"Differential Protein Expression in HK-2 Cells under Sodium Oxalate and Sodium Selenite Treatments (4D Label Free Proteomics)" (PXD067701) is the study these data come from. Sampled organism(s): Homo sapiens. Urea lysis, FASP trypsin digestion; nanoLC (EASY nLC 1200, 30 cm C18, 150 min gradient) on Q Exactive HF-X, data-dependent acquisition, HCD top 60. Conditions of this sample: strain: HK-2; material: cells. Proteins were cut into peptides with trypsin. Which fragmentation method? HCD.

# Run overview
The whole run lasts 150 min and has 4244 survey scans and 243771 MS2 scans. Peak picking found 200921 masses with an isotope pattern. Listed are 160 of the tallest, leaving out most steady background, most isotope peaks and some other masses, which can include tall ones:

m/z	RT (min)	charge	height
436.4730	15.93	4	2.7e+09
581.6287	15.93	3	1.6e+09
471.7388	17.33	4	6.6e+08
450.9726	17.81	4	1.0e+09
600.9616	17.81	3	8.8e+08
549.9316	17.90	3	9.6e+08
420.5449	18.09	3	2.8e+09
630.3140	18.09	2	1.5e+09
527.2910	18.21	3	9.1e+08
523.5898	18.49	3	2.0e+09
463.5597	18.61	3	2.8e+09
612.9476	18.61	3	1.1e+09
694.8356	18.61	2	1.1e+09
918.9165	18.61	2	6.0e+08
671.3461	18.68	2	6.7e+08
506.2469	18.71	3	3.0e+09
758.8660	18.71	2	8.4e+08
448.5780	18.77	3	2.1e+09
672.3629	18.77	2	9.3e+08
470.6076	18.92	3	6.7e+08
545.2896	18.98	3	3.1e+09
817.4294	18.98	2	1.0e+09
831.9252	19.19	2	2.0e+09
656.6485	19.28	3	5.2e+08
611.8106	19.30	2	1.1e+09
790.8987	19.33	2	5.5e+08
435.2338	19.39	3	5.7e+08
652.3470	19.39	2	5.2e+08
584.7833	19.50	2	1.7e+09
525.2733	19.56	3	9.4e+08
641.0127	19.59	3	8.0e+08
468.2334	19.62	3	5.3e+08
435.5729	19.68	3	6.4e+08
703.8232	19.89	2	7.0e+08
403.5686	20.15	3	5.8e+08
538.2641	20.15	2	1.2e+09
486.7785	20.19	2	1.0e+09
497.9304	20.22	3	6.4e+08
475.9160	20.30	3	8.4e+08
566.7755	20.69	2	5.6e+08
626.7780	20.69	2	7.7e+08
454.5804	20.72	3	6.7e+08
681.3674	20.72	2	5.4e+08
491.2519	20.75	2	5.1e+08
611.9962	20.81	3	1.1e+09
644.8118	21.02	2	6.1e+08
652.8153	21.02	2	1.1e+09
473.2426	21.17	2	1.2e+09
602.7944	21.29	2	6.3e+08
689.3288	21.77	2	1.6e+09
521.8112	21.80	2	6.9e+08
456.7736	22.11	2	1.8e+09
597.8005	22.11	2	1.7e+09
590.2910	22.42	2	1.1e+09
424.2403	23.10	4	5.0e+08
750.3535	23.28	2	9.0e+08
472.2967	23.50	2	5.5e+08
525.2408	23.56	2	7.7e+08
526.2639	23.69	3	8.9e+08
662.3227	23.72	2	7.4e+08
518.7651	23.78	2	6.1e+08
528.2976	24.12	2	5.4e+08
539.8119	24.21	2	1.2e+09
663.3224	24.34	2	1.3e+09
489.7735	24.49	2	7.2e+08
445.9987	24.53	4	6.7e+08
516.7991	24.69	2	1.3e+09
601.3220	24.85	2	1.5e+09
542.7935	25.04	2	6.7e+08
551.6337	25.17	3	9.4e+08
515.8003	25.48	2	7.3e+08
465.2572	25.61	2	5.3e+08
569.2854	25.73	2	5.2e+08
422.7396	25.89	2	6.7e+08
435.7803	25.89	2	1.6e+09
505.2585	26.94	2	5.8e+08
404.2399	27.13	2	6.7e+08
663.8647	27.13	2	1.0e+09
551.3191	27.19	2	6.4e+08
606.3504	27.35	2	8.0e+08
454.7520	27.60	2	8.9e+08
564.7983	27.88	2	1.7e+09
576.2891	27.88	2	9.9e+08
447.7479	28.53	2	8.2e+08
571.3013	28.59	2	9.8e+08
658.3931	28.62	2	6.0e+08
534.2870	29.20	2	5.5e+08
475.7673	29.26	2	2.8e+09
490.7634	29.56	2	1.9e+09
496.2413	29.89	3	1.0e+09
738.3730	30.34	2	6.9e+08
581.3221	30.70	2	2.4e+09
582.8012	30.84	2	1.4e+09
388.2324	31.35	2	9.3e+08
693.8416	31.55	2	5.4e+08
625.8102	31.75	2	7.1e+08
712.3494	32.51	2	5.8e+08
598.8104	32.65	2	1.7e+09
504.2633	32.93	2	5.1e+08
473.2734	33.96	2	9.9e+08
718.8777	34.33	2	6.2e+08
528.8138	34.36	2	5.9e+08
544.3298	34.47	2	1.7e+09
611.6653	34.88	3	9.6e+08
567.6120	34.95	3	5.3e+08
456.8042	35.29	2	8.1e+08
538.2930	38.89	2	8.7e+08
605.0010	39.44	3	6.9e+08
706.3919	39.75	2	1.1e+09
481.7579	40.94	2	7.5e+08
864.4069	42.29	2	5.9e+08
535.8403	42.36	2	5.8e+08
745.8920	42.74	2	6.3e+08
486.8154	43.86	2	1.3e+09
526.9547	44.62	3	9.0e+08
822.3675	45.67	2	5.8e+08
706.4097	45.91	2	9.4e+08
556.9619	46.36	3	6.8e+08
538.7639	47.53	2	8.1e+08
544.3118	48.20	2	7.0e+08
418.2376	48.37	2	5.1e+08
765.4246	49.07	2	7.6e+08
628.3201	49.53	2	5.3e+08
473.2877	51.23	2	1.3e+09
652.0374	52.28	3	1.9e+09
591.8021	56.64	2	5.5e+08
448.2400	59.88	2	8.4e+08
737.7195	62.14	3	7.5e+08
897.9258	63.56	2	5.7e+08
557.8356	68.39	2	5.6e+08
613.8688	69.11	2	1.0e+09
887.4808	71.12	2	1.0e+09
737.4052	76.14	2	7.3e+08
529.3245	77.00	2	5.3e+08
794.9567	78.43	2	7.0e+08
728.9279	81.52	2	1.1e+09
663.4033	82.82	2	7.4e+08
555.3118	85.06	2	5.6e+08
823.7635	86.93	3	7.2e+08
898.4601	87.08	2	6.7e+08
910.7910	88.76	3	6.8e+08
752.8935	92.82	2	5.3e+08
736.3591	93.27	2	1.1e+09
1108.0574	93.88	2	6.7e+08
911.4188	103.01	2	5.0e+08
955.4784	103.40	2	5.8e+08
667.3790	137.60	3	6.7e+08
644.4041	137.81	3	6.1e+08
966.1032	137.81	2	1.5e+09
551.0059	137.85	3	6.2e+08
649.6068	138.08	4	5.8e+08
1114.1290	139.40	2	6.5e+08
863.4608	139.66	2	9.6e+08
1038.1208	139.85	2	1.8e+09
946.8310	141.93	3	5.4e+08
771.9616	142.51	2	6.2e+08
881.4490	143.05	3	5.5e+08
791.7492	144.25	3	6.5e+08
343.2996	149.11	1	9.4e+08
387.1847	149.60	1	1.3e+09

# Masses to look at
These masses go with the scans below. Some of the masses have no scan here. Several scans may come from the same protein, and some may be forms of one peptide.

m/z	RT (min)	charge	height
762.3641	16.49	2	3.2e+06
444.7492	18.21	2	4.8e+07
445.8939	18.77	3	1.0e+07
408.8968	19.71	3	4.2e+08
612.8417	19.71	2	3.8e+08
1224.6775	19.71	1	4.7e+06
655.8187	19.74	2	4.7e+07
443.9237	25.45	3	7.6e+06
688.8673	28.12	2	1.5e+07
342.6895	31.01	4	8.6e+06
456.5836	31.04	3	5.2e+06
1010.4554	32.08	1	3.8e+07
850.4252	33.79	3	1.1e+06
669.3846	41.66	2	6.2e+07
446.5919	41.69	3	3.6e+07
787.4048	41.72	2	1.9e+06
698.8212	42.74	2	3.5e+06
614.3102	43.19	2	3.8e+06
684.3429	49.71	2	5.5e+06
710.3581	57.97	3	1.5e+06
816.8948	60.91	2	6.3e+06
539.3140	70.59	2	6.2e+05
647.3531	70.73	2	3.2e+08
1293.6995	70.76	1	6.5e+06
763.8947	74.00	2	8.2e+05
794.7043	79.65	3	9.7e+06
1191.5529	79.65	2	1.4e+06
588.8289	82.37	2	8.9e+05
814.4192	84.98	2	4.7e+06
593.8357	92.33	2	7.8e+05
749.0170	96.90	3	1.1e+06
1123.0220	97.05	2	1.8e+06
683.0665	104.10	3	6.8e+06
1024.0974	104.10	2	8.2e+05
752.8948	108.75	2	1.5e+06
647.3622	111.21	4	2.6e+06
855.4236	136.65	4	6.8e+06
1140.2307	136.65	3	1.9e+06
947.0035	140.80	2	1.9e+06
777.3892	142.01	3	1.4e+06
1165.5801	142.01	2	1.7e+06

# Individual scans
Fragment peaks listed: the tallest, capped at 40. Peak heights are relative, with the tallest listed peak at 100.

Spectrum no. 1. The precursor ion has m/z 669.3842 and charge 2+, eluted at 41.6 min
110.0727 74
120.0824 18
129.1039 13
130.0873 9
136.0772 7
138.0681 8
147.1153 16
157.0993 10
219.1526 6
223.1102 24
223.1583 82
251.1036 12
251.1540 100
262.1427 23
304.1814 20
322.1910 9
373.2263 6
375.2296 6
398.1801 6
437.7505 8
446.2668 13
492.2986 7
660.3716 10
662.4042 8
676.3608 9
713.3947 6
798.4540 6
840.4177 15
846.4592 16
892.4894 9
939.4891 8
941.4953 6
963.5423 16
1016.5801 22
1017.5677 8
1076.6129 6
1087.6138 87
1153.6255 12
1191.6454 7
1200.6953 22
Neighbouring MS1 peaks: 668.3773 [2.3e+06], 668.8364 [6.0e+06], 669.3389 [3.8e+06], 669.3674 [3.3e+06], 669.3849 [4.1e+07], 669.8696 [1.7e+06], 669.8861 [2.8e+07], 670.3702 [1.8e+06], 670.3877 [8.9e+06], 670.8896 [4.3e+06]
Peptide candidates:
1. HLAGLGLTEAIDK	very high
From: Serpin H1 (SERPINH1, P50454)
Ions assigned:
b2 251.1540
y11 1087.6138
a2 223.1583
immonium H 110.0727
y2 262.1427
y10 1016.5801
y12 1200.6953
b3-H2O 304.1814
b10 963.5423
y1 147.1153
y8 846.4592
y4 446.2668
y1-H2O 129.1039
prec-H2O 2+ 660.3716
y1-NH3 130.0873
b9 892.4894
y6 676.3608
b3 322.1910
b9-H2O 2+ 437.7505
b7 662.4042
b5 492.2986
b12 1191.6454
y3 375.2296
b8-H2O 2+ 373.2263
b11 1076.6129

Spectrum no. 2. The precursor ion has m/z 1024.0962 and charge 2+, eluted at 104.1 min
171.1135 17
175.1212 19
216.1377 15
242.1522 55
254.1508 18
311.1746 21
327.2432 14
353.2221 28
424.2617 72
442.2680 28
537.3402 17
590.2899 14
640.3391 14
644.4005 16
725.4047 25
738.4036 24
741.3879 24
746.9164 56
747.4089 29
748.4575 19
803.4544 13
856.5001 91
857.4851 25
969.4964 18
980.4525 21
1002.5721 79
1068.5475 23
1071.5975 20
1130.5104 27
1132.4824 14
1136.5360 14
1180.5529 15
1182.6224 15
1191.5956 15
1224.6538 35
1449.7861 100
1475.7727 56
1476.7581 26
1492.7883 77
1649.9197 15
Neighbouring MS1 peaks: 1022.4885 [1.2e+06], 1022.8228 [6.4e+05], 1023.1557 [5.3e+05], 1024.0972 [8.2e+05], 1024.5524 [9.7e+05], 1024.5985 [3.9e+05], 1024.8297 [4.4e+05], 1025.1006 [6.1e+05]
Peptide candidates:
1. AVAISLPK[Carbamyl]GVVEVTHDLQK	high
From: Serpin H1 (SERPINH1, P50454)
Ions assigned:
y13 1492.7883
b5-H2O 424.2617
y13 2+ 746.9164
y13-NH3 1475.7727
b3 242.1522
y11 1224.6538
b5 442.2680
y13-NH3 2+ 738.4036
y6 741.3879
y9 1068.5475
y8 969.4964
b6-H2O 537.3402
b2 171.1135
y5 640.3391
y14 2+ 803.4544

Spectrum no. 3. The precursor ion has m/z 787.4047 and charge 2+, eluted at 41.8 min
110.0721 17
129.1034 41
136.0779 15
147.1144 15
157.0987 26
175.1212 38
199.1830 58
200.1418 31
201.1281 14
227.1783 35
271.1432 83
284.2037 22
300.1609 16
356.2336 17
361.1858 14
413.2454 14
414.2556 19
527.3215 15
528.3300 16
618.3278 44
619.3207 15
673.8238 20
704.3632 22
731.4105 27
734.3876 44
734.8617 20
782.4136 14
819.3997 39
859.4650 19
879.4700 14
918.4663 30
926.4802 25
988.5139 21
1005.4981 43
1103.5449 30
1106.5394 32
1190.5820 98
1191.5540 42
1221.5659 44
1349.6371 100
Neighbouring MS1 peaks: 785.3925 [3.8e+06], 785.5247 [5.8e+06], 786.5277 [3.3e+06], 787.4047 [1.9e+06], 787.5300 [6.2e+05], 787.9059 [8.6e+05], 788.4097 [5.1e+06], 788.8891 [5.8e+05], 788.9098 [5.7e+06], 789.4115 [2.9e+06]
Peptide candidates:
1. GVNISDEQLGSIADR	very high
From: Calcineurin B homologous protein 1 (CHP1, Q99653)
Ions assigned:
y11 1190.5820
b3 271.1432
y6 618.3278
a2 129.1034
y1 175.1212
y10 1103.5449
y7 731.4105
b2 157.0987
y9 988.5139
y8 859.4650
int IAD 300.1609
y3 361.1858

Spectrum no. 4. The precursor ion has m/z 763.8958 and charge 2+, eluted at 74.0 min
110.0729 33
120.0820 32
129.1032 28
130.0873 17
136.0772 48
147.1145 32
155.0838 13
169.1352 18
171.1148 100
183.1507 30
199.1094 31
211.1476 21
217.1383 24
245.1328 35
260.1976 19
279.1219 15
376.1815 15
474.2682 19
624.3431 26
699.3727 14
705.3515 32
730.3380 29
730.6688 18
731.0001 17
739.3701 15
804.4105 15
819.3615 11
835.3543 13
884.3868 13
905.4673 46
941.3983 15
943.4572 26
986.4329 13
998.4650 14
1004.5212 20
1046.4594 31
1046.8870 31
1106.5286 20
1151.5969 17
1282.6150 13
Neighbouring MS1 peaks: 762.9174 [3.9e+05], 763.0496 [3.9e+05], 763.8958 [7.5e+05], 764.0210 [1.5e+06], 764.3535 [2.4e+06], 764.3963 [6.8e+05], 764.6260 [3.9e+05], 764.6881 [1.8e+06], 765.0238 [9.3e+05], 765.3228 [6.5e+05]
Peptide candidates:
1. LMMFVTVSGSPTEK	very high
From: LRP chaperone MESD (MESD, Q14696)
Ions assigned:
y9 905.4673
b2 245.1328
y1 147.1145
immonium F 120.0820
y7 705.3515
y1-H2O 129.1032
a2 217.1383
y10 1004.5212
y1-NH3 130.0873
y11 1151.5969
y8 804.4105
y12 1282.6150

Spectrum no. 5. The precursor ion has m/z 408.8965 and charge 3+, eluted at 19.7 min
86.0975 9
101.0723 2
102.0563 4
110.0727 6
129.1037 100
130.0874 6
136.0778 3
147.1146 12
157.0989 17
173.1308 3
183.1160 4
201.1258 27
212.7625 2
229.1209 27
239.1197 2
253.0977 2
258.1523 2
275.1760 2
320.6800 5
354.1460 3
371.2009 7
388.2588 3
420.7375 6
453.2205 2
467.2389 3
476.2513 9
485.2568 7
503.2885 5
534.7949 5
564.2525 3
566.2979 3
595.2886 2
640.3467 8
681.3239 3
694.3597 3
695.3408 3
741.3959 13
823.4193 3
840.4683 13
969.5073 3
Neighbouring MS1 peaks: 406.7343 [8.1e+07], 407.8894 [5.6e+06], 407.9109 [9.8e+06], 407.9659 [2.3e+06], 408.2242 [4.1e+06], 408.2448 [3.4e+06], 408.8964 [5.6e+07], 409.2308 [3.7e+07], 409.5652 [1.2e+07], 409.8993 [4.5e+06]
Compared with scan 2, this peptide measures about 822.51 Da lighter. Shared peaks include scan 2's y5, y6 and y8.
Peptide candidates:
1. GVVEVTHDLQK	very high
From: Serpin H1 (SERPINH1, P50454)
Ions assigned:
a2 129.1037
int VT 201.1258
int VE 229.1209
b2 157.0989
y7 840.4683
y6 741.3959
y1 147.1146
immonium L/I 86.0975
y8-H2O 2+ 476.2513
y5 640.3467
y6 2+ 371.2009
y8 2+ 485.2568
y1-NH3 130.0874
y7 2+ 420.7375
immonium H 110.0727
y4 503.2885
y9 2+ 534.7949
y5 2+ 320.6800
int VT-H2O 183.1160
immonium E 102.0563
y8 969.5073
y3 388.2588
int THD 354.1460
int VT-CO 173.1308
immonium Q 101.0723
y2-NH3 258.1523
y2 275.1760
int HD 253.0977

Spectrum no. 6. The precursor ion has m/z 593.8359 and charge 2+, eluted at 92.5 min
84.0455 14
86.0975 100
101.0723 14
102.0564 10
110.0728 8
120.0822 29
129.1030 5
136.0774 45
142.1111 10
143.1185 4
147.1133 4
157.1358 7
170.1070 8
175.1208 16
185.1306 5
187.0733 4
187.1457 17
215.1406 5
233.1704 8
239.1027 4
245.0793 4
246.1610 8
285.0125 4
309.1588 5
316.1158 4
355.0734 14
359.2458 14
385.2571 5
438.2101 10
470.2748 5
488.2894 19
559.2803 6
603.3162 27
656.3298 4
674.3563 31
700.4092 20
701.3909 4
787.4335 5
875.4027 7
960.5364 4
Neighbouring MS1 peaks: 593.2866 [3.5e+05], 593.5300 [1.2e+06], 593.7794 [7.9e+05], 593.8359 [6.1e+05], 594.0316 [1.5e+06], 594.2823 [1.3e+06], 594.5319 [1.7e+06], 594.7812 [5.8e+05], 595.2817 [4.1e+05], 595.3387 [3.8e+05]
Peptide candidates:
1. EPFISLDLPR	very low
From: Tyrosine-protein phosphatase non-receptor type 13 (PTPN13, Q12923), if the peptide is right
Ions assigned:
immonium L/I 86.0975
immonium F 120.0822
y6 700.4092
y1 175.1208
immonium E-H2O 84.0455
a1 102.0564
y3 385.2571
y8 960.5364

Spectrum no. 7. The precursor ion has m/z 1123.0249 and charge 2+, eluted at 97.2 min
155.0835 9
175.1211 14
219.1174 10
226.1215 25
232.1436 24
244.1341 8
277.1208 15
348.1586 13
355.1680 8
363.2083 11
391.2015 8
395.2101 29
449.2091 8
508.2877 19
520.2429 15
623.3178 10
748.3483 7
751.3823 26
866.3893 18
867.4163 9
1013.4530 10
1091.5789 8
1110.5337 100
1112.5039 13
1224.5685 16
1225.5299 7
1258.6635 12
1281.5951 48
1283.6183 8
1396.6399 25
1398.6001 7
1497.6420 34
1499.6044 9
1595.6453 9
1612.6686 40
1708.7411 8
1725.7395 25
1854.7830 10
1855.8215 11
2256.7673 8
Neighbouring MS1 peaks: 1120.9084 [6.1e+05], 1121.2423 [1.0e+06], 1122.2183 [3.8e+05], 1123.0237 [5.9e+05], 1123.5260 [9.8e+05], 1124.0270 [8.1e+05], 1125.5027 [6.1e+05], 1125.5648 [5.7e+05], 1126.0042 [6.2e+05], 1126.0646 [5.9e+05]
Peptide candidates:
1. ATAFELDTDGNPFDQDIYGR	very high
From: Serpin H1 (SERPINH1, P50454)
Ions assigned:
y9 1110.5337
y11 1281.5951
y14 1612.6686
y13 1497.6420
y3 395.2101
y6 751.3823
b3-H2O 226.1215
y12 1396.6399
y15 1725.7395
y2 232.1436
y4 508.2877
y7 866.3893
y10 1224.5685
b5 520.2429
int FE 277.1208
y1 175.1211
int AFE 348.1586
y5 623.3178
y16 1854.7830
y8 1013.4530
y14-NH3 1595.6453
b2-H2O 155.0835
b4 391.2015
y15-NH3 1708.7411
b7 748.3483

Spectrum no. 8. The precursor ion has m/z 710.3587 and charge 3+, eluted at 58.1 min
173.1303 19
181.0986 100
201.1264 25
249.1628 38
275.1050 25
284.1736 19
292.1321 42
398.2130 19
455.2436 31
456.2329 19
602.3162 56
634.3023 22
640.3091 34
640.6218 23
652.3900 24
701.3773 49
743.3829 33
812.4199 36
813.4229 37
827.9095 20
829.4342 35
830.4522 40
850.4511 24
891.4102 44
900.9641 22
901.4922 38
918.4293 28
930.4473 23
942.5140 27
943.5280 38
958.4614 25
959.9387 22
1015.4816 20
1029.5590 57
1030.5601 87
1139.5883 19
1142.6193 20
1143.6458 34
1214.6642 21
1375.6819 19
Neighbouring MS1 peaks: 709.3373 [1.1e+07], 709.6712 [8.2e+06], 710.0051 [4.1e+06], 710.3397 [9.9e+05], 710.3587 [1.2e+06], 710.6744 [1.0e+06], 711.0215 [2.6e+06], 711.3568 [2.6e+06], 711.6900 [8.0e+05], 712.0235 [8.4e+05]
Peptide candidates:
1. VNDTDVTNMTHTDAVNLLR	high
From: Tyrosine-protein phosphatase non-receptor type 13 (PTPN13, Q12923)
Ions assigned:
y8 901.4922
y13 2+ 743.3829
y17 2+ 958.4614
y16 2+ 900.9641
y18 2+ 1015.4816

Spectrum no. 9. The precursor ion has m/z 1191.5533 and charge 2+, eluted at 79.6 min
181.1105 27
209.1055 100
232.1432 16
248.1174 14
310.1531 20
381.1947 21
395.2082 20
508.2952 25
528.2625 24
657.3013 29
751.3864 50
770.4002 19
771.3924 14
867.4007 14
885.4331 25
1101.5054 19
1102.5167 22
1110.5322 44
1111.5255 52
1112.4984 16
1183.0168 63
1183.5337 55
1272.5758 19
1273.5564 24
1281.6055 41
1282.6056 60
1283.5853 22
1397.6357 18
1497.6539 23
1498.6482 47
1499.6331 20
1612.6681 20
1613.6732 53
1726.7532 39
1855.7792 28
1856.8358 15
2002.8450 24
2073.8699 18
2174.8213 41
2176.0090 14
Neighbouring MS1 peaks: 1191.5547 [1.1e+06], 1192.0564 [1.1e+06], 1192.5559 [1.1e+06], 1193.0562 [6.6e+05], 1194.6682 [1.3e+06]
Against scan 7, the neutral mass is about 137.06 Da heavier. Recurring here: that scan's y2, y3, y4, y6, y9, y11, y13 and y14. Shifted by that mass: that scan's b4 to 528.2625 (b5 here), b5 to 657.3013 (b6 here).
Peptide candidates:
1. HATAFELDTDGNPFDQDIYGR	very high
From: Serpin H1 (SERPINH1, P50454)
Ions assigned:
b2 209.1055
prec-NH3 2+ 1183.0168
y11 isotope 1282.6056
b15-H2O 1613.6732
y6 751.3864
b14-H2O 1498.6482
y9 1110.5322
y11 1281.6055
b6 657.3013
a2 181.1105
y4 508.2952
b8 885.4331
b5 528.2625
y13 1497.6539
b10 isotope 1102.5167
b4 381.1947
b3 310.1531
y14 1612.6681
y3 395.2082
b14-NH3 1499.6331
b12 1272.5758
b10 1101.5054
b7 770.4002
y2 232.1432
b8-H2O 867.4007

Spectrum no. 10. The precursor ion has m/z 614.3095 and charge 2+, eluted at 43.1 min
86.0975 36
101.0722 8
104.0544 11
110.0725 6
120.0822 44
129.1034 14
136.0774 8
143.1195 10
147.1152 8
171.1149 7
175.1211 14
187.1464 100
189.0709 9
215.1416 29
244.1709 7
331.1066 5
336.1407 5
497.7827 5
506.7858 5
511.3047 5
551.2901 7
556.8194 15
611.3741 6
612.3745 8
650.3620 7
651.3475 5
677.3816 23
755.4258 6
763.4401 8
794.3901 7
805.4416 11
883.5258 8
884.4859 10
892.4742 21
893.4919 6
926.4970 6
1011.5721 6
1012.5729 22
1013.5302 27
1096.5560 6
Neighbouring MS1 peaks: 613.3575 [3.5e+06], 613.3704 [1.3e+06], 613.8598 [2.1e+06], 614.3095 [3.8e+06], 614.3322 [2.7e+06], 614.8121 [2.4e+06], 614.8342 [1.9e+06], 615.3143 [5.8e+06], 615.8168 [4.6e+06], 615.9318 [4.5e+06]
Peptide candidates:
1. MGFSQGGQFLR	very high
From: Palmitoyl-protein thioesterase 1 (PPT1, P50897)
Ions assigned:
immonium F 120.0822
immonium L/I 86.0975
y6 677.3816
y8 892.4742
y1 175.1211
y7 805.4416
immonium M 104.0544
b2 189.0709
immonium Q 101.0722
b3 336.1407

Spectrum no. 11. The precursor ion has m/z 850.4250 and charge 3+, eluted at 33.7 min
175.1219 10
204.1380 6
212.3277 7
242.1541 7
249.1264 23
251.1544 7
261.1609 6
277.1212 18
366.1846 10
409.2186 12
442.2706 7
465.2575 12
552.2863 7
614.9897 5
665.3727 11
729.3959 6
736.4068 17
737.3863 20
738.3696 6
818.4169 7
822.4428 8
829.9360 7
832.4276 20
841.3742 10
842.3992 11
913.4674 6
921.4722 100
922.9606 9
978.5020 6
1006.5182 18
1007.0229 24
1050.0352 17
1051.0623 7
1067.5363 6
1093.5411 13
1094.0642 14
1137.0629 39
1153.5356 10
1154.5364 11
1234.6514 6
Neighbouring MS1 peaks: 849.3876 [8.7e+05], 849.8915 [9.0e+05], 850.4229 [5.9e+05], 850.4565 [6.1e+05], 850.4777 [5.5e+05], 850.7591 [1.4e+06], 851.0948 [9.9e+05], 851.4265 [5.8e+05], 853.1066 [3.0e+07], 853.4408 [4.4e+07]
Peptide candidates:
1. FESSSGLPGVDETLSQGQSQRPSR	high
From: Tyrosine-protein phosphatase non-receptor type 13 (PTPN13, Q12923)
Ions assigned:
y17 2+ 921.4722
y22 2+ 1137.0629
y19 2+ isotope 1007.0229
a2 249.1264
y13 2+ 737.3863
b2 277.1212
y19 2+ 1006.5182
y20 2+ 1050.0352
y21 2+ 1093.5411
y1 175.1219

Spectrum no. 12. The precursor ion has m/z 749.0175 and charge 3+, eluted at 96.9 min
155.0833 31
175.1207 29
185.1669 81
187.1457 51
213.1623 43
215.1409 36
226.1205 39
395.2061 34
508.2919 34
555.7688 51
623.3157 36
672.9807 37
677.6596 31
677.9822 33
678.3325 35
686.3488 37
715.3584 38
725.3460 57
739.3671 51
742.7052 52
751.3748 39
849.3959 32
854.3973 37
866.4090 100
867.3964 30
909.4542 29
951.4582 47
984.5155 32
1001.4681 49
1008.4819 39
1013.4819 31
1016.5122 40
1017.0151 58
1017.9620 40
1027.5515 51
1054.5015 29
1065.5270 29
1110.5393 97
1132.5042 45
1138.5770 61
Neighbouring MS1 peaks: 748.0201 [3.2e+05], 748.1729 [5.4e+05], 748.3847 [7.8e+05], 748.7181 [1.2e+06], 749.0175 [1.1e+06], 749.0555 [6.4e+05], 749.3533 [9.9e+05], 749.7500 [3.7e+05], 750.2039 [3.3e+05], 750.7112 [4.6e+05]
The same neutral mass as scan 7, in a different charge state and at about the same time. Recurring here: that scan's y1, y3, y4, y5, y6, y7 and y9.
Peptide candidates:
1. ATAFELDTDGNPFDQDIYGR	high
From: Serpin H1 (SERPINH1, P50454)
Ions assigned:
y7 866.4090
y9 1110.5393
y9 2+ 555.7688
y17 2+ 1001.4681
b3-H2O 226.1205
y6 751.3748
y15-H2O 2+ 854.3973
y5 623.3157
y3 395.2061
y4 508.2919
b8 849.3959
y8 1013.4819
b2-H2O 155.0833
y1 175.1207

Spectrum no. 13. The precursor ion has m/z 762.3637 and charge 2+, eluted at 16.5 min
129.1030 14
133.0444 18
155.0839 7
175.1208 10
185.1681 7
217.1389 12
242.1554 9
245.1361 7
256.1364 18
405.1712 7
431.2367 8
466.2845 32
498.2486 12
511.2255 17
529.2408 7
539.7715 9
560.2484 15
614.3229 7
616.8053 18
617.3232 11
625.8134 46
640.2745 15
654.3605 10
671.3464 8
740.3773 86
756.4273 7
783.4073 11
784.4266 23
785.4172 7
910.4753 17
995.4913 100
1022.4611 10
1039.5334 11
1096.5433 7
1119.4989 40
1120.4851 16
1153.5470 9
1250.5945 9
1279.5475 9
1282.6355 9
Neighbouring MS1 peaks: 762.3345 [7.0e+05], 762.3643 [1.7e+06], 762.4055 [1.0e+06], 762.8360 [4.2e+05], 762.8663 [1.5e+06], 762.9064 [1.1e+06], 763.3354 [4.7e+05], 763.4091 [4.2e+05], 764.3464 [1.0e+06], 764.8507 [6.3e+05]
Peptide candidates:
1. EGSPGTPDESTPPPR	very high
From: LRP chaperone MESD (MESD, Q14696)
Ions assigned:
y9 995.4913
y12 2+ 625.8134
y4 466.2845
y12-H2O 2+ 616.8053
b6-H2O 511.2255
y9 2+ 498.2486
y7 783.4073
y1 175.1208
y6 654.3605
y11 1153.5470
y12 1250.5945
y10-H2O 2+ 539.7715
y10 1096.5433
b6 529.2408

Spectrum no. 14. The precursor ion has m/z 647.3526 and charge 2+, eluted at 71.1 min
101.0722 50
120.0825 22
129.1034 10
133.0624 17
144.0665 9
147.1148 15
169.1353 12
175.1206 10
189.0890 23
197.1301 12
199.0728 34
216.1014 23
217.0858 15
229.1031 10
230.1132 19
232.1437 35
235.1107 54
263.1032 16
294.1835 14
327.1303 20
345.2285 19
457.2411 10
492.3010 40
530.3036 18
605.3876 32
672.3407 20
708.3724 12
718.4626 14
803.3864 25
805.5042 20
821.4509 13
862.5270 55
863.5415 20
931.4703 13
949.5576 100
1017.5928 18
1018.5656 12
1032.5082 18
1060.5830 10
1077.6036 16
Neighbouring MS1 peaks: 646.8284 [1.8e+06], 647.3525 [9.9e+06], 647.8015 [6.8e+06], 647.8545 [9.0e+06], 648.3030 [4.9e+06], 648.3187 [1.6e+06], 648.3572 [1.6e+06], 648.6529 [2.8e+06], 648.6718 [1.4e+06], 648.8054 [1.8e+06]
Peptide candidates:
1. DTQSGSLLFIGR	very high
From: Serpin H1 (SERPINH1, P50454)
Ions assigned:
y9 949.5576
y8 862.5270
immonium Q 101.0722
y4 492.3010
y2 232.1437
b2-H2O 199.0728
y5 605.3876
int QS 216.1014
a2 189.0890
immonium F 120.0825
y7 805.5042
b3-H2O 327.1303
y3 345.2285
y10-H2O 2+ 530.3036
y10 1077.6036
b2 217.0858
y6 718.4626
b9-H2O 931.4703
y1 175.1206
y10-NH3 1060.5830

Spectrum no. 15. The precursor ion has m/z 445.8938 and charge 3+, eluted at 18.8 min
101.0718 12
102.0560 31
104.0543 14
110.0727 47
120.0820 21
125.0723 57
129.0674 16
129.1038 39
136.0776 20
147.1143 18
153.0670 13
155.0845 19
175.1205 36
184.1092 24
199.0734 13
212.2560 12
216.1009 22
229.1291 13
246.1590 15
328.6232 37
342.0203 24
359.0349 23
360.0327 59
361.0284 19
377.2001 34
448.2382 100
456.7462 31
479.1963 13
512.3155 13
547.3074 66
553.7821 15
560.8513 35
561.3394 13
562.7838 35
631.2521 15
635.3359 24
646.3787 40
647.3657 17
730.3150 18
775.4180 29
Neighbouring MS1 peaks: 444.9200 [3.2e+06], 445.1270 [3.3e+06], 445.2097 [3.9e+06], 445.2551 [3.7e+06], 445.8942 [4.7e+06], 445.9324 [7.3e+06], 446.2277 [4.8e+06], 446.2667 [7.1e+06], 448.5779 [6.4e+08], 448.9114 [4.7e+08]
Peptide candidates:
1. NPPDHEVVAMAR	very high
From: Bromodomain-containing protein 4 (BRD4, O60885) (or a close relative)
Ions assigned:
y4 448.2382
y5 547.3074
immonium H 110.0727
y6 646.3787
y1 175.1205
y10 2+ 562.7838
y3 377.2001
y8 2+ 456.7462
immonium E 102.0560
y7 775.4180
a2 184.1092
y10-H2O 2+ 553.7821
y2 246.1590
immonium M 104.0543
y2-NH3 229.1291
int PDHE 479.1963

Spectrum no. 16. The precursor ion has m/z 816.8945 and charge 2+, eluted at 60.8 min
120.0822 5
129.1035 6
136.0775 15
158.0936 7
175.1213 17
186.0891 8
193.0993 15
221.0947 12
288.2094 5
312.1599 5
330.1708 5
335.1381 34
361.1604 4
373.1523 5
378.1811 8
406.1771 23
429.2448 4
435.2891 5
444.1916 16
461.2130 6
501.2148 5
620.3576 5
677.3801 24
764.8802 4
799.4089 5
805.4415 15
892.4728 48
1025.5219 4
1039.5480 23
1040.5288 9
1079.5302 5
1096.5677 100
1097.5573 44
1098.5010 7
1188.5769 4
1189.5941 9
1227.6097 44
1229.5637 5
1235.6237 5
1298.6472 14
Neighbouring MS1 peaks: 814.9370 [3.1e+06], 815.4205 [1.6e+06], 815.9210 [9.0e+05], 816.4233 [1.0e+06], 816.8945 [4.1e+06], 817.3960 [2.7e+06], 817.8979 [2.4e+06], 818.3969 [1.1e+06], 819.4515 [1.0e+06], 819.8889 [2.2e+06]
Compared with scan 10, the neutral mass is about 405.17 Da heavier. Shared peaks include that scan's y1, y6, y7 and y8.
Peptide candidates:
1. GYNAMGFSQGGQFLR	very high
From: Palmitoyl-protein thioesterase 1 (PPT1, P50897)
Ions assigned:
y10 1096.5677
y8 892.4728
y11 1227.6097
b3 335.1381
y6 677.3801
y9 1039.5480
b4 406.1771
y1 175.1213
a2 193.0993
immonium Y 136.0775
y7 805.4415
y12 1298.6472
b2 221.0947
int NA 186.0891
a4 378.1811
y1-NH3 158.0936
immonium F 120.0822
y2 288.2094
y5 620.3576
y10-NH3 1079.5302

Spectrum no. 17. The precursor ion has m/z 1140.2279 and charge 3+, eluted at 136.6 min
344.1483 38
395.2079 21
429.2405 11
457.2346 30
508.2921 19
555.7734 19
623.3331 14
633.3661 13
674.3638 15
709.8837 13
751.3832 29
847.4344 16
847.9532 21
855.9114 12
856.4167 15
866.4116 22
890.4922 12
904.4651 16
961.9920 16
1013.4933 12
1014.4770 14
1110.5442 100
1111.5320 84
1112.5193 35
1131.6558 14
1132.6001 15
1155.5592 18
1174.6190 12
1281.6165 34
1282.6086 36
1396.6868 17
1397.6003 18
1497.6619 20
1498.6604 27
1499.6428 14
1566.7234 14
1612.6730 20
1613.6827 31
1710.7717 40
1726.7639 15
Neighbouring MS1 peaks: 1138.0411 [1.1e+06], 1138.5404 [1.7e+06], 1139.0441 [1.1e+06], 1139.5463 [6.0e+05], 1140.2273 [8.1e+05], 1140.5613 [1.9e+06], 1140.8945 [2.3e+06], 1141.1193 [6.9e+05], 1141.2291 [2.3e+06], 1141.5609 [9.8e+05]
Against scan 9, this peptide measures about 1036.57 Da heavier. Shared peaks include scan 9's y3, y4, y6, y9, y11, y13 and y14.
Peptide candidates:
1. KDLYLASVFHATAFELDTDGNPFDQDIYGR	high
From: Serpin H1 (SERPINH1, P50454)
Ions assigned:
y9 1110.5442
y11 isotope 1282.6086
y11 1281.6165
y14 isotope 1613.6827
y6 751.3832
y13 isotope 1498.6604
y7 866.4116
y3 395.2079
y14 1612.6730
y13 1497.6619
y9 2+ 555.7734
y4 508.2921
b15 2+ 847.4344
b11 2+ 623.3331
b5 633.3661
b10 1174.6190
b8 890.4922
y8 1013.4933

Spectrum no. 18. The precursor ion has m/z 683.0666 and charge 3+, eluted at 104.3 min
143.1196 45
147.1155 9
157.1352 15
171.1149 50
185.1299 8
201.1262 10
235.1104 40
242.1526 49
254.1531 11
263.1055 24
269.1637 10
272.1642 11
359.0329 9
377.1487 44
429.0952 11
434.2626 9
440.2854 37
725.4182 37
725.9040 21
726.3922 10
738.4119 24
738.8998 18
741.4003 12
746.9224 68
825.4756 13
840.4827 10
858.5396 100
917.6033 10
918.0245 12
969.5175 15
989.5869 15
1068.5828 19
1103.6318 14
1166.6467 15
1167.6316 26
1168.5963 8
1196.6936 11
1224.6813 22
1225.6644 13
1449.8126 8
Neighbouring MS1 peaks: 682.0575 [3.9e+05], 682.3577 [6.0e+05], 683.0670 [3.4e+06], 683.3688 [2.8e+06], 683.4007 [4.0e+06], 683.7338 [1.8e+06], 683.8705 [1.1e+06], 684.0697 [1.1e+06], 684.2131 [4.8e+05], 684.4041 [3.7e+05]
Same neutral mass and time as scan 2, whose b2, b3, y6, y8, y11 and y13 2+ recur. So it is probably the same peptide, although on its own this scan gives no match.
Peptide candidates: unknown

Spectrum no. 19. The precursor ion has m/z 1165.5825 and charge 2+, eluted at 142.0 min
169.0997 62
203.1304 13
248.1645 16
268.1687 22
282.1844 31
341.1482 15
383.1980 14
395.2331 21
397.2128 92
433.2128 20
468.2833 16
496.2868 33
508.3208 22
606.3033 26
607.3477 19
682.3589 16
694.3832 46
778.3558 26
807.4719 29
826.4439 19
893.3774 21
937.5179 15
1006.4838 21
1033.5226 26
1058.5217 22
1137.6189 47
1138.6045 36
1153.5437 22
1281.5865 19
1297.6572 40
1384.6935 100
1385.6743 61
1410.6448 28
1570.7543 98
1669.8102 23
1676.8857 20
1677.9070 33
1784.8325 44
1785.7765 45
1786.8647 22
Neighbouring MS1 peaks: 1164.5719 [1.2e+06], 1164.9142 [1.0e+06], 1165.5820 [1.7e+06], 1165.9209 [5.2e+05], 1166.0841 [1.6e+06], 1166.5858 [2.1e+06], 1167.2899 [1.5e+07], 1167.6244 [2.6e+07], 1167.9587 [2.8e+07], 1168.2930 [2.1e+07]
Peptide candidates:
1. YTPAIDVWSC[Carbamidomethyl]GC[Carbamidomethyl]ILGELFTK	very high
From: Cyclin-dependent kinase 12 (CDK12, Q9NYV4) (or a close relative)
Ions assigned:
y12 1384.6935
y13 1570.7543
int PAID 397.2128
y10 1137.6189
y6 694.3832
y15 1784.8325
y11 1297.6572
int PAI 282.1844
y7 807.4719
y18 2+ 1033.5226
y14 1669.8102
y4 508.3208
y3 395.2331
b4 433.2128
int PAIDVW 682.3589
y2 248.1645

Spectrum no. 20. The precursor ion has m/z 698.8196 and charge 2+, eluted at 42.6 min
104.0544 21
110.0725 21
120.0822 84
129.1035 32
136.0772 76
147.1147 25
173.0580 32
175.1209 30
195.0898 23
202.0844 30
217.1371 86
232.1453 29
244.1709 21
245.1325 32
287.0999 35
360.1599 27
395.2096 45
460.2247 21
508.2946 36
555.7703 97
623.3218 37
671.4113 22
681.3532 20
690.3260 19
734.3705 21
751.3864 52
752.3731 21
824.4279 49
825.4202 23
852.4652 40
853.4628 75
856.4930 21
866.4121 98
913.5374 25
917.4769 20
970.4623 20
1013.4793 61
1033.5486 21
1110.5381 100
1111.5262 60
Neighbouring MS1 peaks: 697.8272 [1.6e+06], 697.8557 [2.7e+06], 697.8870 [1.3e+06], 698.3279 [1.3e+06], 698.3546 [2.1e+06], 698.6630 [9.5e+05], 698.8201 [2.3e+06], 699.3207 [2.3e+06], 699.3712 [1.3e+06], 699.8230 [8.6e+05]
Relative to scan 12, the neutral mass is about 848.41 Da lighter. Shared peaks include scan 12's y3, y4, y5, y6, y7, y8, y9 and y9 2+.
Peptide candidates:
1. DGNPFDQDIYGR	very high
From: Serpin H1 (SERPINH1, P50454)
Ions assigned:
y9 1110.5381
y7 866.4121
y9 2+ 555.7703
int PF-CO 217.1371
immonium F 120.0822
immonium Y 136.0772
y8 1013.4793
y6 751.3864
y3 395.2096
y5 623.3218
y4 508.2946
b3 287.0999
int PF 245.1325
b2 173.0580
y1 175.1209
y2 232.1453
int PFD 360.1599

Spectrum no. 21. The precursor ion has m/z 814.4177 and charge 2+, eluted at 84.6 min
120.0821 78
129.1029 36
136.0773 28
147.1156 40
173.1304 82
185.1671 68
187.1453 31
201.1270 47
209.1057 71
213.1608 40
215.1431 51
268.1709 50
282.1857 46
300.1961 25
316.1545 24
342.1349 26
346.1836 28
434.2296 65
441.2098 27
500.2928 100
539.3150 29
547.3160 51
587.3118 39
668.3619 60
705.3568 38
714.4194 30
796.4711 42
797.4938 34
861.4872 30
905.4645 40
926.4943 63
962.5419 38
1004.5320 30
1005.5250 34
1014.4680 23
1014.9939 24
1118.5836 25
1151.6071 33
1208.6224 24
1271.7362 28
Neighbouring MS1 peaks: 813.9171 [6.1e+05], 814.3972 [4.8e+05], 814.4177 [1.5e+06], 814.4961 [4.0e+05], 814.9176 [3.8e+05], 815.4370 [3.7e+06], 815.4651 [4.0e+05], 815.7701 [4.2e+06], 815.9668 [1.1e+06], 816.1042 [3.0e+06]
Compared with scan 4, the neutral mass is about 101.04 Da heavier. Recurring here: scan 4's y1, y9, y10 and y11. Shifted by that mass: scan 4's b2 to 346.1836 (b3 here).
Peptide candidates:
1. TLMMFVTVSGSPTEK	high
From: LRP chaperone MESD (MESD, Q14696)
Ions assigned:
immonium F 120.0821
b2 215.1431
int VTV-H2O 282.1857
y1 147.1156
y9 905.4645
b6-H2O 705.3568
y1-H2O 129.1029
y11 1151.6071
a2 187.1453
y10 1004.5320
b3 346.1836
int VTV 300.1961

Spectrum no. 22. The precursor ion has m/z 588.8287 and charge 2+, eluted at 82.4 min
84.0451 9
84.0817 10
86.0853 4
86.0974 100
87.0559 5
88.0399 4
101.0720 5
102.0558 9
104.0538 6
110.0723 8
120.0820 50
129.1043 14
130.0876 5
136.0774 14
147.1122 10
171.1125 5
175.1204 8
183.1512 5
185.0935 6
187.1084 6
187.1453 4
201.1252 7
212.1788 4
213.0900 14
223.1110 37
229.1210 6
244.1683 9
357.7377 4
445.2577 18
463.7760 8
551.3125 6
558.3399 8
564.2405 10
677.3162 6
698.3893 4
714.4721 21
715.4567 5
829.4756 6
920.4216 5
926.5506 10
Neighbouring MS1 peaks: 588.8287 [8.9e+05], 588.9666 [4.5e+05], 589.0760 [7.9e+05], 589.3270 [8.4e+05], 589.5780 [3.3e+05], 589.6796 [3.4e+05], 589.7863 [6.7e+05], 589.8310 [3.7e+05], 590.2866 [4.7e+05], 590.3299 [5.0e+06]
Peptide candidates:
1. SYPDPILLMK	low
From: Tumor necrosis factor ligand superfamily member 10 (TNFSF10, P50591), if the peptide is right
Ions assigned:
immonium L/I 86.0974
a2 223.1110
y6 714.4721
int PD 213.0900
immonium Y 136.0774
y1-H2O 129.1043
y8 926.5506
y1 147.1122
immonium K-NH3 84.0817
y8 2+ 463.7760
immonium M 104.0538
int PD-CO 185.0935
y7 829.4756
y1-NH3 130.0876
immonium D 88.0399
y6 2+ 357.7377

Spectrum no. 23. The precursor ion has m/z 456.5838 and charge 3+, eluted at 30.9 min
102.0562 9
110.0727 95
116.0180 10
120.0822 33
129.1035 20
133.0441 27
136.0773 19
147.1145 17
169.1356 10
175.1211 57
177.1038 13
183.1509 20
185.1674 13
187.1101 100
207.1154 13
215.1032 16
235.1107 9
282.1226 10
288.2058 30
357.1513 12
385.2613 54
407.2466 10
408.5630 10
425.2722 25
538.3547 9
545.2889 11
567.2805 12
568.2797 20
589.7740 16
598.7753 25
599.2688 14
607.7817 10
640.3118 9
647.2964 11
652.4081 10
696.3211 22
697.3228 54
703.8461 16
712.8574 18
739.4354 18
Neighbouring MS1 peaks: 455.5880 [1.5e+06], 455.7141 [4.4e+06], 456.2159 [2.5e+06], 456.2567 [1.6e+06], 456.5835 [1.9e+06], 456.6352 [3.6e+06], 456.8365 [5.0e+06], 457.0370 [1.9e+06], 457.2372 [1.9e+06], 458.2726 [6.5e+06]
Peptide candidates:
1. SGHSFLSNLHLR	high
From: Tumor necrosis factor ligand superfamily member 10 (TNFSF10, P50591)
Ions assigned:
immonium H 110.0727
y1 175.1211
immonium F 120.0822
y2 288.2058
y3 425.2722
y6 739.4354
b3 282.1226
y10 3+ 408.5630
y4 538.3547

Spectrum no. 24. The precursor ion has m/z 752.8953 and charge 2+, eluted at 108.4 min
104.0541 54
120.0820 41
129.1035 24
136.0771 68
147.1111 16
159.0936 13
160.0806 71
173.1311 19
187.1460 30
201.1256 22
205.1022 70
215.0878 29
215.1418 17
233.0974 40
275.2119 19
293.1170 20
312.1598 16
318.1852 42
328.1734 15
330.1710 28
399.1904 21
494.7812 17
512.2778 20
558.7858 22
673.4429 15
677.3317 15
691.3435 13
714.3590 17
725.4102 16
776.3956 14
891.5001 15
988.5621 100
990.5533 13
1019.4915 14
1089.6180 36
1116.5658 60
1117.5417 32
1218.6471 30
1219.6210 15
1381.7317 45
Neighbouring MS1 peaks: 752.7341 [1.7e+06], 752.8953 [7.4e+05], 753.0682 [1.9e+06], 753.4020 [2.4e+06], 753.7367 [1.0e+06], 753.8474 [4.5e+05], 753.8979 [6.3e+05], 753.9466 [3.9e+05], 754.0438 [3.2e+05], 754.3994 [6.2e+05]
Peptide candidates:
1. FGLAPGWVVNMADK	high
From: Large ribosomal subunit protein uL15m (MRPL15, Q9P015)
Ions assigned:
y10 1116.5658
immonium M 104.0541
b3 318.1852
immonium F 120.0820
y1-H2O 129.1035
y10 2+ 558.7858
y1 147.1111
y6 677.3317
y9 1019.4915
y7 776.3956
immonium W 159.0936

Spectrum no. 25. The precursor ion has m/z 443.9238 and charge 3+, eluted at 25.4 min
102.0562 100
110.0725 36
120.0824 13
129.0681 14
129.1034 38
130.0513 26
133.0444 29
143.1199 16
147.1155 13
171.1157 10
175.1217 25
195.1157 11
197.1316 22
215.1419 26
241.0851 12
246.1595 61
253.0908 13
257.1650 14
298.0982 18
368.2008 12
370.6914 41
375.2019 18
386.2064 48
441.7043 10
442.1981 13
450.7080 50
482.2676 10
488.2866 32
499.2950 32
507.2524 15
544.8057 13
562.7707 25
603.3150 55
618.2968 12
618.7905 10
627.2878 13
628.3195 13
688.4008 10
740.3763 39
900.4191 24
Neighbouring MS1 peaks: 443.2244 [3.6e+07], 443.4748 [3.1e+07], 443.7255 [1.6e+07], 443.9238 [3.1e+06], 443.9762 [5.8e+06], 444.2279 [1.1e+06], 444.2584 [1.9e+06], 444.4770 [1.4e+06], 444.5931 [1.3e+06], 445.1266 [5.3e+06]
Peptide candidates:
1. AGLGLTEAIDKNK	low
From: Serpin H1 (SERPINH1, P50454), if the peptide is right
Ions assigned:
immonium E 102.0562
y1-H2O 129.1034
b2 129.0681
y1 147.1155
y10 2+ 544.8057
y6 688.4008

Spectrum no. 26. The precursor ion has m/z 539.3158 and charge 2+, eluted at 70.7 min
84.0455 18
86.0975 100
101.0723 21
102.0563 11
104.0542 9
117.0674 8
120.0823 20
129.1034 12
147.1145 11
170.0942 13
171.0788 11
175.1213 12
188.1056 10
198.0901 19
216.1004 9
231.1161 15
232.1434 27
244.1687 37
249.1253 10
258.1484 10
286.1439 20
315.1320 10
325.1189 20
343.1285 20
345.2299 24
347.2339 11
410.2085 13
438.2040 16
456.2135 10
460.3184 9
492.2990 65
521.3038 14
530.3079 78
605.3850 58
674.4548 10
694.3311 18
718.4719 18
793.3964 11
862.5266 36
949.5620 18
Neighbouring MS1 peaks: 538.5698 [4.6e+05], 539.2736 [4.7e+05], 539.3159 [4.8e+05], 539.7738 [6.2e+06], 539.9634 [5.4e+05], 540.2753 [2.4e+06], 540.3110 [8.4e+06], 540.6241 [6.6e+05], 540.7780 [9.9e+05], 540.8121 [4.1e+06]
Compared with scan 14, the neutral mass is about 216.07 Da lighter. Recurring here: scan 14's y1, y2, y3, y4, y5, y6, y8 and y9.
Peptide candidates:
1. QSGSLLFIGR	very high
From: Serpin H1 (SERPINH1, P50454)
Ions assigned:
immonium L/I 86.0975
prec-H2O 2+ 530.3079
y4 492.2990
y5 605.3850
y8 862.5266
y2 232.1434
y3 345.2299
a1 101.0723
b4-NH3 343.1285
immonium F 120.0823
b2-H2O 198.0901
y6 718.4719
immonium Q-NH3 84.0455
y9 949.5620
y1 175.1213
a2 188.1056
b5-NH3 456.2135
int GSL 258.1484
b2 216.1004

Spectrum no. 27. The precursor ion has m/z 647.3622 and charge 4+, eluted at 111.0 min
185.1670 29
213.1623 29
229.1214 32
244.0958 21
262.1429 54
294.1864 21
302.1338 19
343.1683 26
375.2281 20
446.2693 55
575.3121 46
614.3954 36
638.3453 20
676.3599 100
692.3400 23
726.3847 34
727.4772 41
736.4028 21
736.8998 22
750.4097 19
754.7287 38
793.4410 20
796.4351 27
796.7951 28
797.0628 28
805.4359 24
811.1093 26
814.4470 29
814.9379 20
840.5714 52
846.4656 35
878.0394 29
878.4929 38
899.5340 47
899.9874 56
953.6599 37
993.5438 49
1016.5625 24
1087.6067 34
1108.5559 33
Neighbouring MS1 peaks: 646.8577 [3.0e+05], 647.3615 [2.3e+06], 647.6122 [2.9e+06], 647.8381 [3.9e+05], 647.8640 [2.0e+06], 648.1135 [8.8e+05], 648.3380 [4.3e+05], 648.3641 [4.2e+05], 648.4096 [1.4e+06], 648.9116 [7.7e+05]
Peptide candidates:
1. GVVEVTHDLQK[Carbamyl]HLAGLGLTEAIDK	very low
From: Serpin H1 (SERPINH1, P50454), if the peptide is right
Ions assigned:
y6 676.3599
y4 446.2693
y2 262.1429
y5 575.3121
y8 846.4656
y11 1087.6067
b15 2+ 814.4470
b15-H2O 2+ 805.4359
y10 1016.5625
y3 375.2281
b13 2+ 750.4097

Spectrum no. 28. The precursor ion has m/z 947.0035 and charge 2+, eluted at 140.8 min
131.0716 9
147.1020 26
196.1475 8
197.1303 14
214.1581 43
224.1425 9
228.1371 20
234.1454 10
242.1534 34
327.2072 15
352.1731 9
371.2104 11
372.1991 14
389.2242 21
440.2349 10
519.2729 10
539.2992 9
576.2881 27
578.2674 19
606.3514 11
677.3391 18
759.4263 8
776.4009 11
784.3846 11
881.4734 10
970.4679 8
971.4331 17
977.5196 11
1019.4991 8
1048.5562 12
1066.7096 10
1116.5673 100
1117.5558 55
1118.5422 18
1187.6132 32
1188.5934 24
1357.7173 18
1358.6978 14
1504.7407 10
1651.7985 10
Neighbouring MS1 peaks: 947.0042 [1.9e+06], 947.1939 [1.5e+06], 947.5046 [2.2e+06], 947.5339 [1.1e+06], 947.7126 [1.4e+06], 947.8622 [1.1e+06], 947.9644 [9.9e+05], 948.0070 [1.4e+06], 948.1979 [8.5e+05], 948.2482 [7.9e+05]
Compared with scan 24, this peptide measures about 388.22 Da heavier. Shared peaks include scan 24's y6, y7, y9 and y10.
Peptide candidates:
1. QIFFGLAPGWVVNMADK	very high
From: Large ribosomal subunit protein uL15m (MRPL15, Q9P015)
Ions assigned:
y10 1116.5673
a2 214.1581
b2 242.1534
y11 1187.6132
b5-NH3 576.2881
b3 389.2242
y5 578.2674
y13 1357.7173
y6 677.3391
b3-NH3 372.1991
y7 776.4009
b3-H2O 371.2104
b4-NH3 519.2729
int PGWV 440.2349
int FFG 352.1731
b2-H2O 224.1425
y9 1019.4991
b7-H2O 759.4263

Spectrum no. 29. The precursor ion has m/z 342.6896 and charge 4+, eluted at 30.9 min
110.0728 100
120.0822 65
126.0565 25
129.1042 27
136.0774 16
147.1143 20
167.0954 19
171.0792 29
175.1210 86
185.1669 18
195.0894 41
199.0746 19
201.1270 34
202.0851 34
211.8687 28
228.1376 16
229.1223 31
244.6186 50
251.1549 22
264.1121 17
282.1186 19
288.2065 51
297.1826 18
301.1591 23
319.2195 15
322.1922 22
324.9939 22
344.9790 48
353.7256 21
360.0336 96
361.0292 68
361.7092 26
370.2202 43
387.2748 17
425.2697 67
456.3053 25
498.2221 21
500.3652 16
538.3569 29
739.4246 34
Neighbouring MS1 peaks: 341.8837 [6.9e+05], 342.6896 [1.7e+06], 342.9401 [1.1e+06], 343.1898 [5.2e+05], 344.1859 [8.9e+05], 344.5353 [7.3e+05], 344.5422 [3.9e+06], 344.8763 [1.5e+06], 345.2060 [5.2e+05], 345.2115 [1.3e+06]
Same neutral mass as scan 23, in a different charge state and at about the same time. Shared peaks include that scan's b3, y1, y2, y3, y4 and y6.
Peptide candidates:
1. SGHSFLSNLHLR	high
From: Tumor necrosis factor ligand superfamily member 10 (TNFSF10, P50591)
Ions assigned:
immonium H 110.0728
y1 175.1210
y3 425.2697
immonium F 120.0822
y2 288.2065
y6 2+ 370.2202
y6 739.4246
y4 538.3569
y6-NH3 2+ 361.7092
b5-H2O 498.2221
b3 282.1186
b3-H2O 264.1121

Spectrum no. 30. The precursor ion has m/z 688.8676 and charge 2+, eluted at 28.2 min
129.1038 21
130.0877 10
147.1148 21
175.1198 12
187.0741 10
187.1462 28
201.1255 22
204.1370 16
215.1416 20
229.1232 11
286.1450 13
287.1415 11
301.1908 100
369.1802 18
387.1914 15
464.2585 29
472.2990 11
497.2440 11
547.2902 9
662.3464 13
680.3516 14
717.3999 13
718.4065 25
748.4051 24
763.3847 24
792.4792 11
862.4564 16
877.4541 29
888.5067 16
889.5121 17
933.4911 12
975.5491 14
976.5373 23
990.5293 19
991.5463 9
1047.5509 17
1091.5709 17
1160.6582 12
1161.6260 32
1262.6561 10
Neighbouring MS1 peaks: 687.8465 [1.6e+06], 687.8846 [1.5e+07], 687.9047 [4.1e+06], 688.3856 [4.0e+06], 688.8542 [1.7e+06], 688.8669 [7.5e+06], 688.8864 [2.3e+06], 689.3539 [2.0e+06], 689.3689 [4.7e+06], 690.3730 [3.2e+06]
Peptide candidates:
1. ADVTLEGQVYPGK	very high
From: LRP chaperone MESD (MESD, Q14696)
Ions assigned:
y3 301.1908
y8 877.4541
y4 464.2585
int TL-CO 187.1462
y7 748.4051
int VT 201.1255
y1-H2O 129.1038
y1 147.1148
int TL 215.1416
y9 990.5293
b4-H2O 369.1802
y10 1091.5709
y2 204.1370
b4 387.1914
prec-NH3 2+ 680.3516
b3 286.1450
b2 187.0741
y1-NH3 130.0877

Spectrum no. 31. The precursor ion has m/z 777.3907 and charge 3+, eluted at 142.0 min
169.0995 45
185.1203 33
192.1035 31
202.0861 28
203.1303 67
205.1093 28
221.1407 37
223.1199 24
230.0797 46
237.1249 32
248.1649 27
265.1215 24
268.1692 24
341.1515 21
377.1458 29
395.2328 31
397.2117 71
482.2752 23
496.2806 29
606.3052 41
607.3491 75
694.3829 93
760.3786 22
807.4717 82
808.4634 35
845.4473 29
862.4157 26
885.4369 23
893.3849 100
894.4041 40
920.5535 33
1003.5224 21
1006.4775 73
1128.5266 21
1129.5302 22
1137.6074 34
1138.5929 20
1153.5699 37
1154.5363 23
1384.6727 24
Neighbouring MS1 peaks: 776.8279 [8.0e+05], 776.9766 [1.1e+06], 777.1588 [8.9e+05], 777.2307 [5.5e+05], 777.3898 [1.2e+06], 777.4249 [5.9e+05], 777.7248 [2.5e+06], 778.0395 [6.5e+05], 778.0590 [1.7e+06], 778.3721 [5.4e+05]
Same neutral mass as scan 19, in a different charge state and at about the same time. Recurring here: that scan's y2, y3, y6, y7, y10 and y12.
Peptide candidates:
1. YTPAIDVWSC[Carbamidomethyl]GC[Carbamidomethyl]ILGELFTK	high
From: Cyclin-dependent kinase 12 (CDK12, Q9NYV4) (or a close relative)
Ions assigned:
y6 694.3829
y7 807.4717
int PAID 397.2117
y10 1137.6074
y8 920.5535
a2 237.1249
y3 395.2328
int PAIDV 496.2806
y2 248.1649
b2 265.1215
y12 1384.6727

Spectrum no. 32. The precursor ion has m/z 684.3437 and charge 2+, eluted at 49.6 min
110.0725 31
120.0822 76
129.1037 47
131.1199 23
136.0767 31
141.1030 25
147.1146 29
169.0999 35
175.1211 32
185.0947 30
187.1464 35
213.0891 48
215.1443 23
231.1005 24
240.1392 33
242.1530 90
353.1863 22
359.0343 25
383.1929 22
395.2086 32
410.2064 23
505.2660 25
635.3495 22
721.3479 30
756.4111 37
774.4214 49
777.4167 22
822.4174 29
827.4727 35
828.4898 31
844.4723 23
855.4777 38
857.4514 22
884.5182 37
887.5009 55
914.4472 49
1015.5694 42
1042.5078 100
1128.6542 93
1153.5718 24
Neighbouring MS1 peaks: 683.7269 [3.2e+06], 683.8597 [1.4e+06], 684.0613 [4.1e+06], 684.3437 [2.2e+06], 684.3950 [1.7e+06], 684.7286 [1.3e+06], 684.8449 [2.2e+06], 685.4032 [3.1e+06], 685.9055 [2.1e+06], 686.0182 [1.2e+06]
Peptide candidates:
1. DPIGAGALYDYGR	very high
From: NADH-ubiquinone oxidoreductase chain 6 (MT-ND6, P03923)
Ions assigned:
y10 1042.5078
int IGA 242.1530
y8 914.4472
b2 213.0891
y3 395.2086
y1 175.1211
immonium Y 136.0767
a2 185.0947
b4 383.1929

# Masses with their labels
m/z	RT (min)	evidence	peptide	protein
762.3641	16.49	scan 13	EGSPGTPDESTPPPR	MESD
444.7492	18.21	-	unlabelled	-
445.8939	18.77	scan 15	NPPDHEVVAMAR	BRD4 (or a close relative)
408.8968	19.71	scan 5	GVVEVTHDLQK	SERPINH1
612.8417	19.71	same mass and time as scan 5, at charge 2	GVVEVTHDLQK	SERPINH1
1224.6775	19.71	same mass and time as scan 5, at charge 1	GVVEVTHDLQK	SERPINH1
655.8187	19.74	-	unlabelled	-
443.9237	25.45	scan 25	AGLGLTEAIDKNK (uncertain)	SERPINH1, if the peptide is right
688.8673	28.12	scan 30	ADVTLEGQVYPGK	MESD
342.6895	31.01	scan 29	SGHSFLSNLHLR	TNFSF10
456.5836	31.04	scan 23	SGHSFLSNLHLR	TNFSF10
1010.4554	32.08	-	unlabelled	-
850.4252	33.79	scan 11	FESSSGLPGVDETLSQGQSQRPSR	PTPN13
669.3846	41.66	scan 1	HLAGLGLTEAIDK	SERPINH1
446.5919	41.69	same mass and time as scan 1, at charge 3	HLAGLGLTEAIDK	SERPINH1
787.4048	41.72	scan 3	GVNISDEQLGSIADR	CHP1
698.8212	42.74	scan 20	DGNPFDQDIYGR	SERPINH1
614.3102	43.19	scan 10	MGFSQGGQFLR	PPT1
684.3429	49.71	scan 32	DPIGAGALYDYGR	MT-ND6
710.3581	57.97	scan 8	VNDTDVTNMTHTDAVNLLR	PTPN13
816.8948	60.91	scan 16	GYNAMGFSQGGQFLR	PPT1
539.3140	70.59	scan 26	QSGSLLFIGR	SERPINH1
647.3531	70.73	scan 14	DTQSGSLLFIGR	SERPINH1
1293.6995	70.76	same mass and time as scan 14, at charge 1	DTQSGSLLFIGR	SERPINH1
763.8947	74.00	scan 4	LMMFVTVSGSPTEK	MESD
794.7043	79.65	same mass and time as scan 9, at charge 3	HATAFELDTDGNPFDQDIYGR	SERPINH1
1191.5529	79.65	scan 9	HATAFELDTDGNPFDQDIYGR	SERPINH1
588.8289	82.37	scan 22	SYPDPILLMK (uncertain)	TNFSF10, if the peptide is right
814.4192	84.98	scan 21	TLMMFVTVSGSPTEK	MESD
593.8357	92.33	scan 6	EPFISLDLPR (only a guess)	PTPN13, if the peptide is right
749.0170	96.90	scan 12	ATAFELDTDGNPFDQDIYGR	SERPINH1
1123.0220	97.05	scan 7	ATAFELDTDGNPFDQDIYGR	SERPINH1
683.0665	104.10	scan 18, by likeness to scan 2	AVAISLPK[Carbamyl]GVVEVTHDLQK	SERPINH1
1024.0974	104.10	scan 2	AVAISLPK[Carbamyl]GVVEVTHDLQK	SERPINH1
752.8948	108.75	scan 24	FGLAPGWVVNMADK	MRPL15
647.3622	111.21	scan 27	GVVEVTHDLQK[Carbamyl]HLAGLGLTEAIDK (only a guess)	SERPINH1, if the peptide is right
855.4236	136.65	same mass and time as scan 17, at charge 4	KDLYLASVFHATAFELDTDGNPFDQDIYGR	SERPINH1
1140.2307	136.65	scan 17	KDLYLASVFHATAFELDTDGNPFDQDIYGR	SERPINH1
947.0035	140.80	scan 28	QIFFGLAPGWVVNMADK	MRPL15
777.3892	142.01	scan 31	YTPAIDVWSC[Carbamidomethyl]GC[Carbamidomethyl]ILGELFTK	CDK12 (or a close relative)
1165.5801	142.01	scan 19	YTPAIDVWSC[Carbamidomethyl]GC[Carbamidomethyl]ILGELFTK	CDK12 (or a close relative)

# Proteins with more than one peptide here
- Scans 1, 2, 5, 7, 9, 12, 14, 17, 20 and 26: 9 peptides of Serpin H1 (SERPINH1, P50454). These scans cover residues 301-332, 344-373 and 394-405 of its 418 residues. Scans 25 and 27 may belong here too.
- Scans 4, 13, 21 and 30: 4 peptides of LRP chaperone MESD (MESD, Q14696). These scans cover residues 35-49, 113-127 and 181-193 of its 234 residues.
- Scans 8 and 11: 2 peptides of Tyrosine-protein phosphatase non-receptor type 13 (PTPN13, Q12923). These scans cover residues 440-463 and 1837-1855 of its 2485 residues. Scan 6 may belong here too.
- Scans 10 and 16: 2 peptides of Palmitoyl-protein thioesterase 1 (PPT1, P50897). These scans cover residues 108-122 of its 306 residues.
- Scans 24 and 28: 2 peptides of Large ribosomal subunit protein uL15m (MRPL15, Q9P015). These scans cover residues 264-280 of its 296 residues.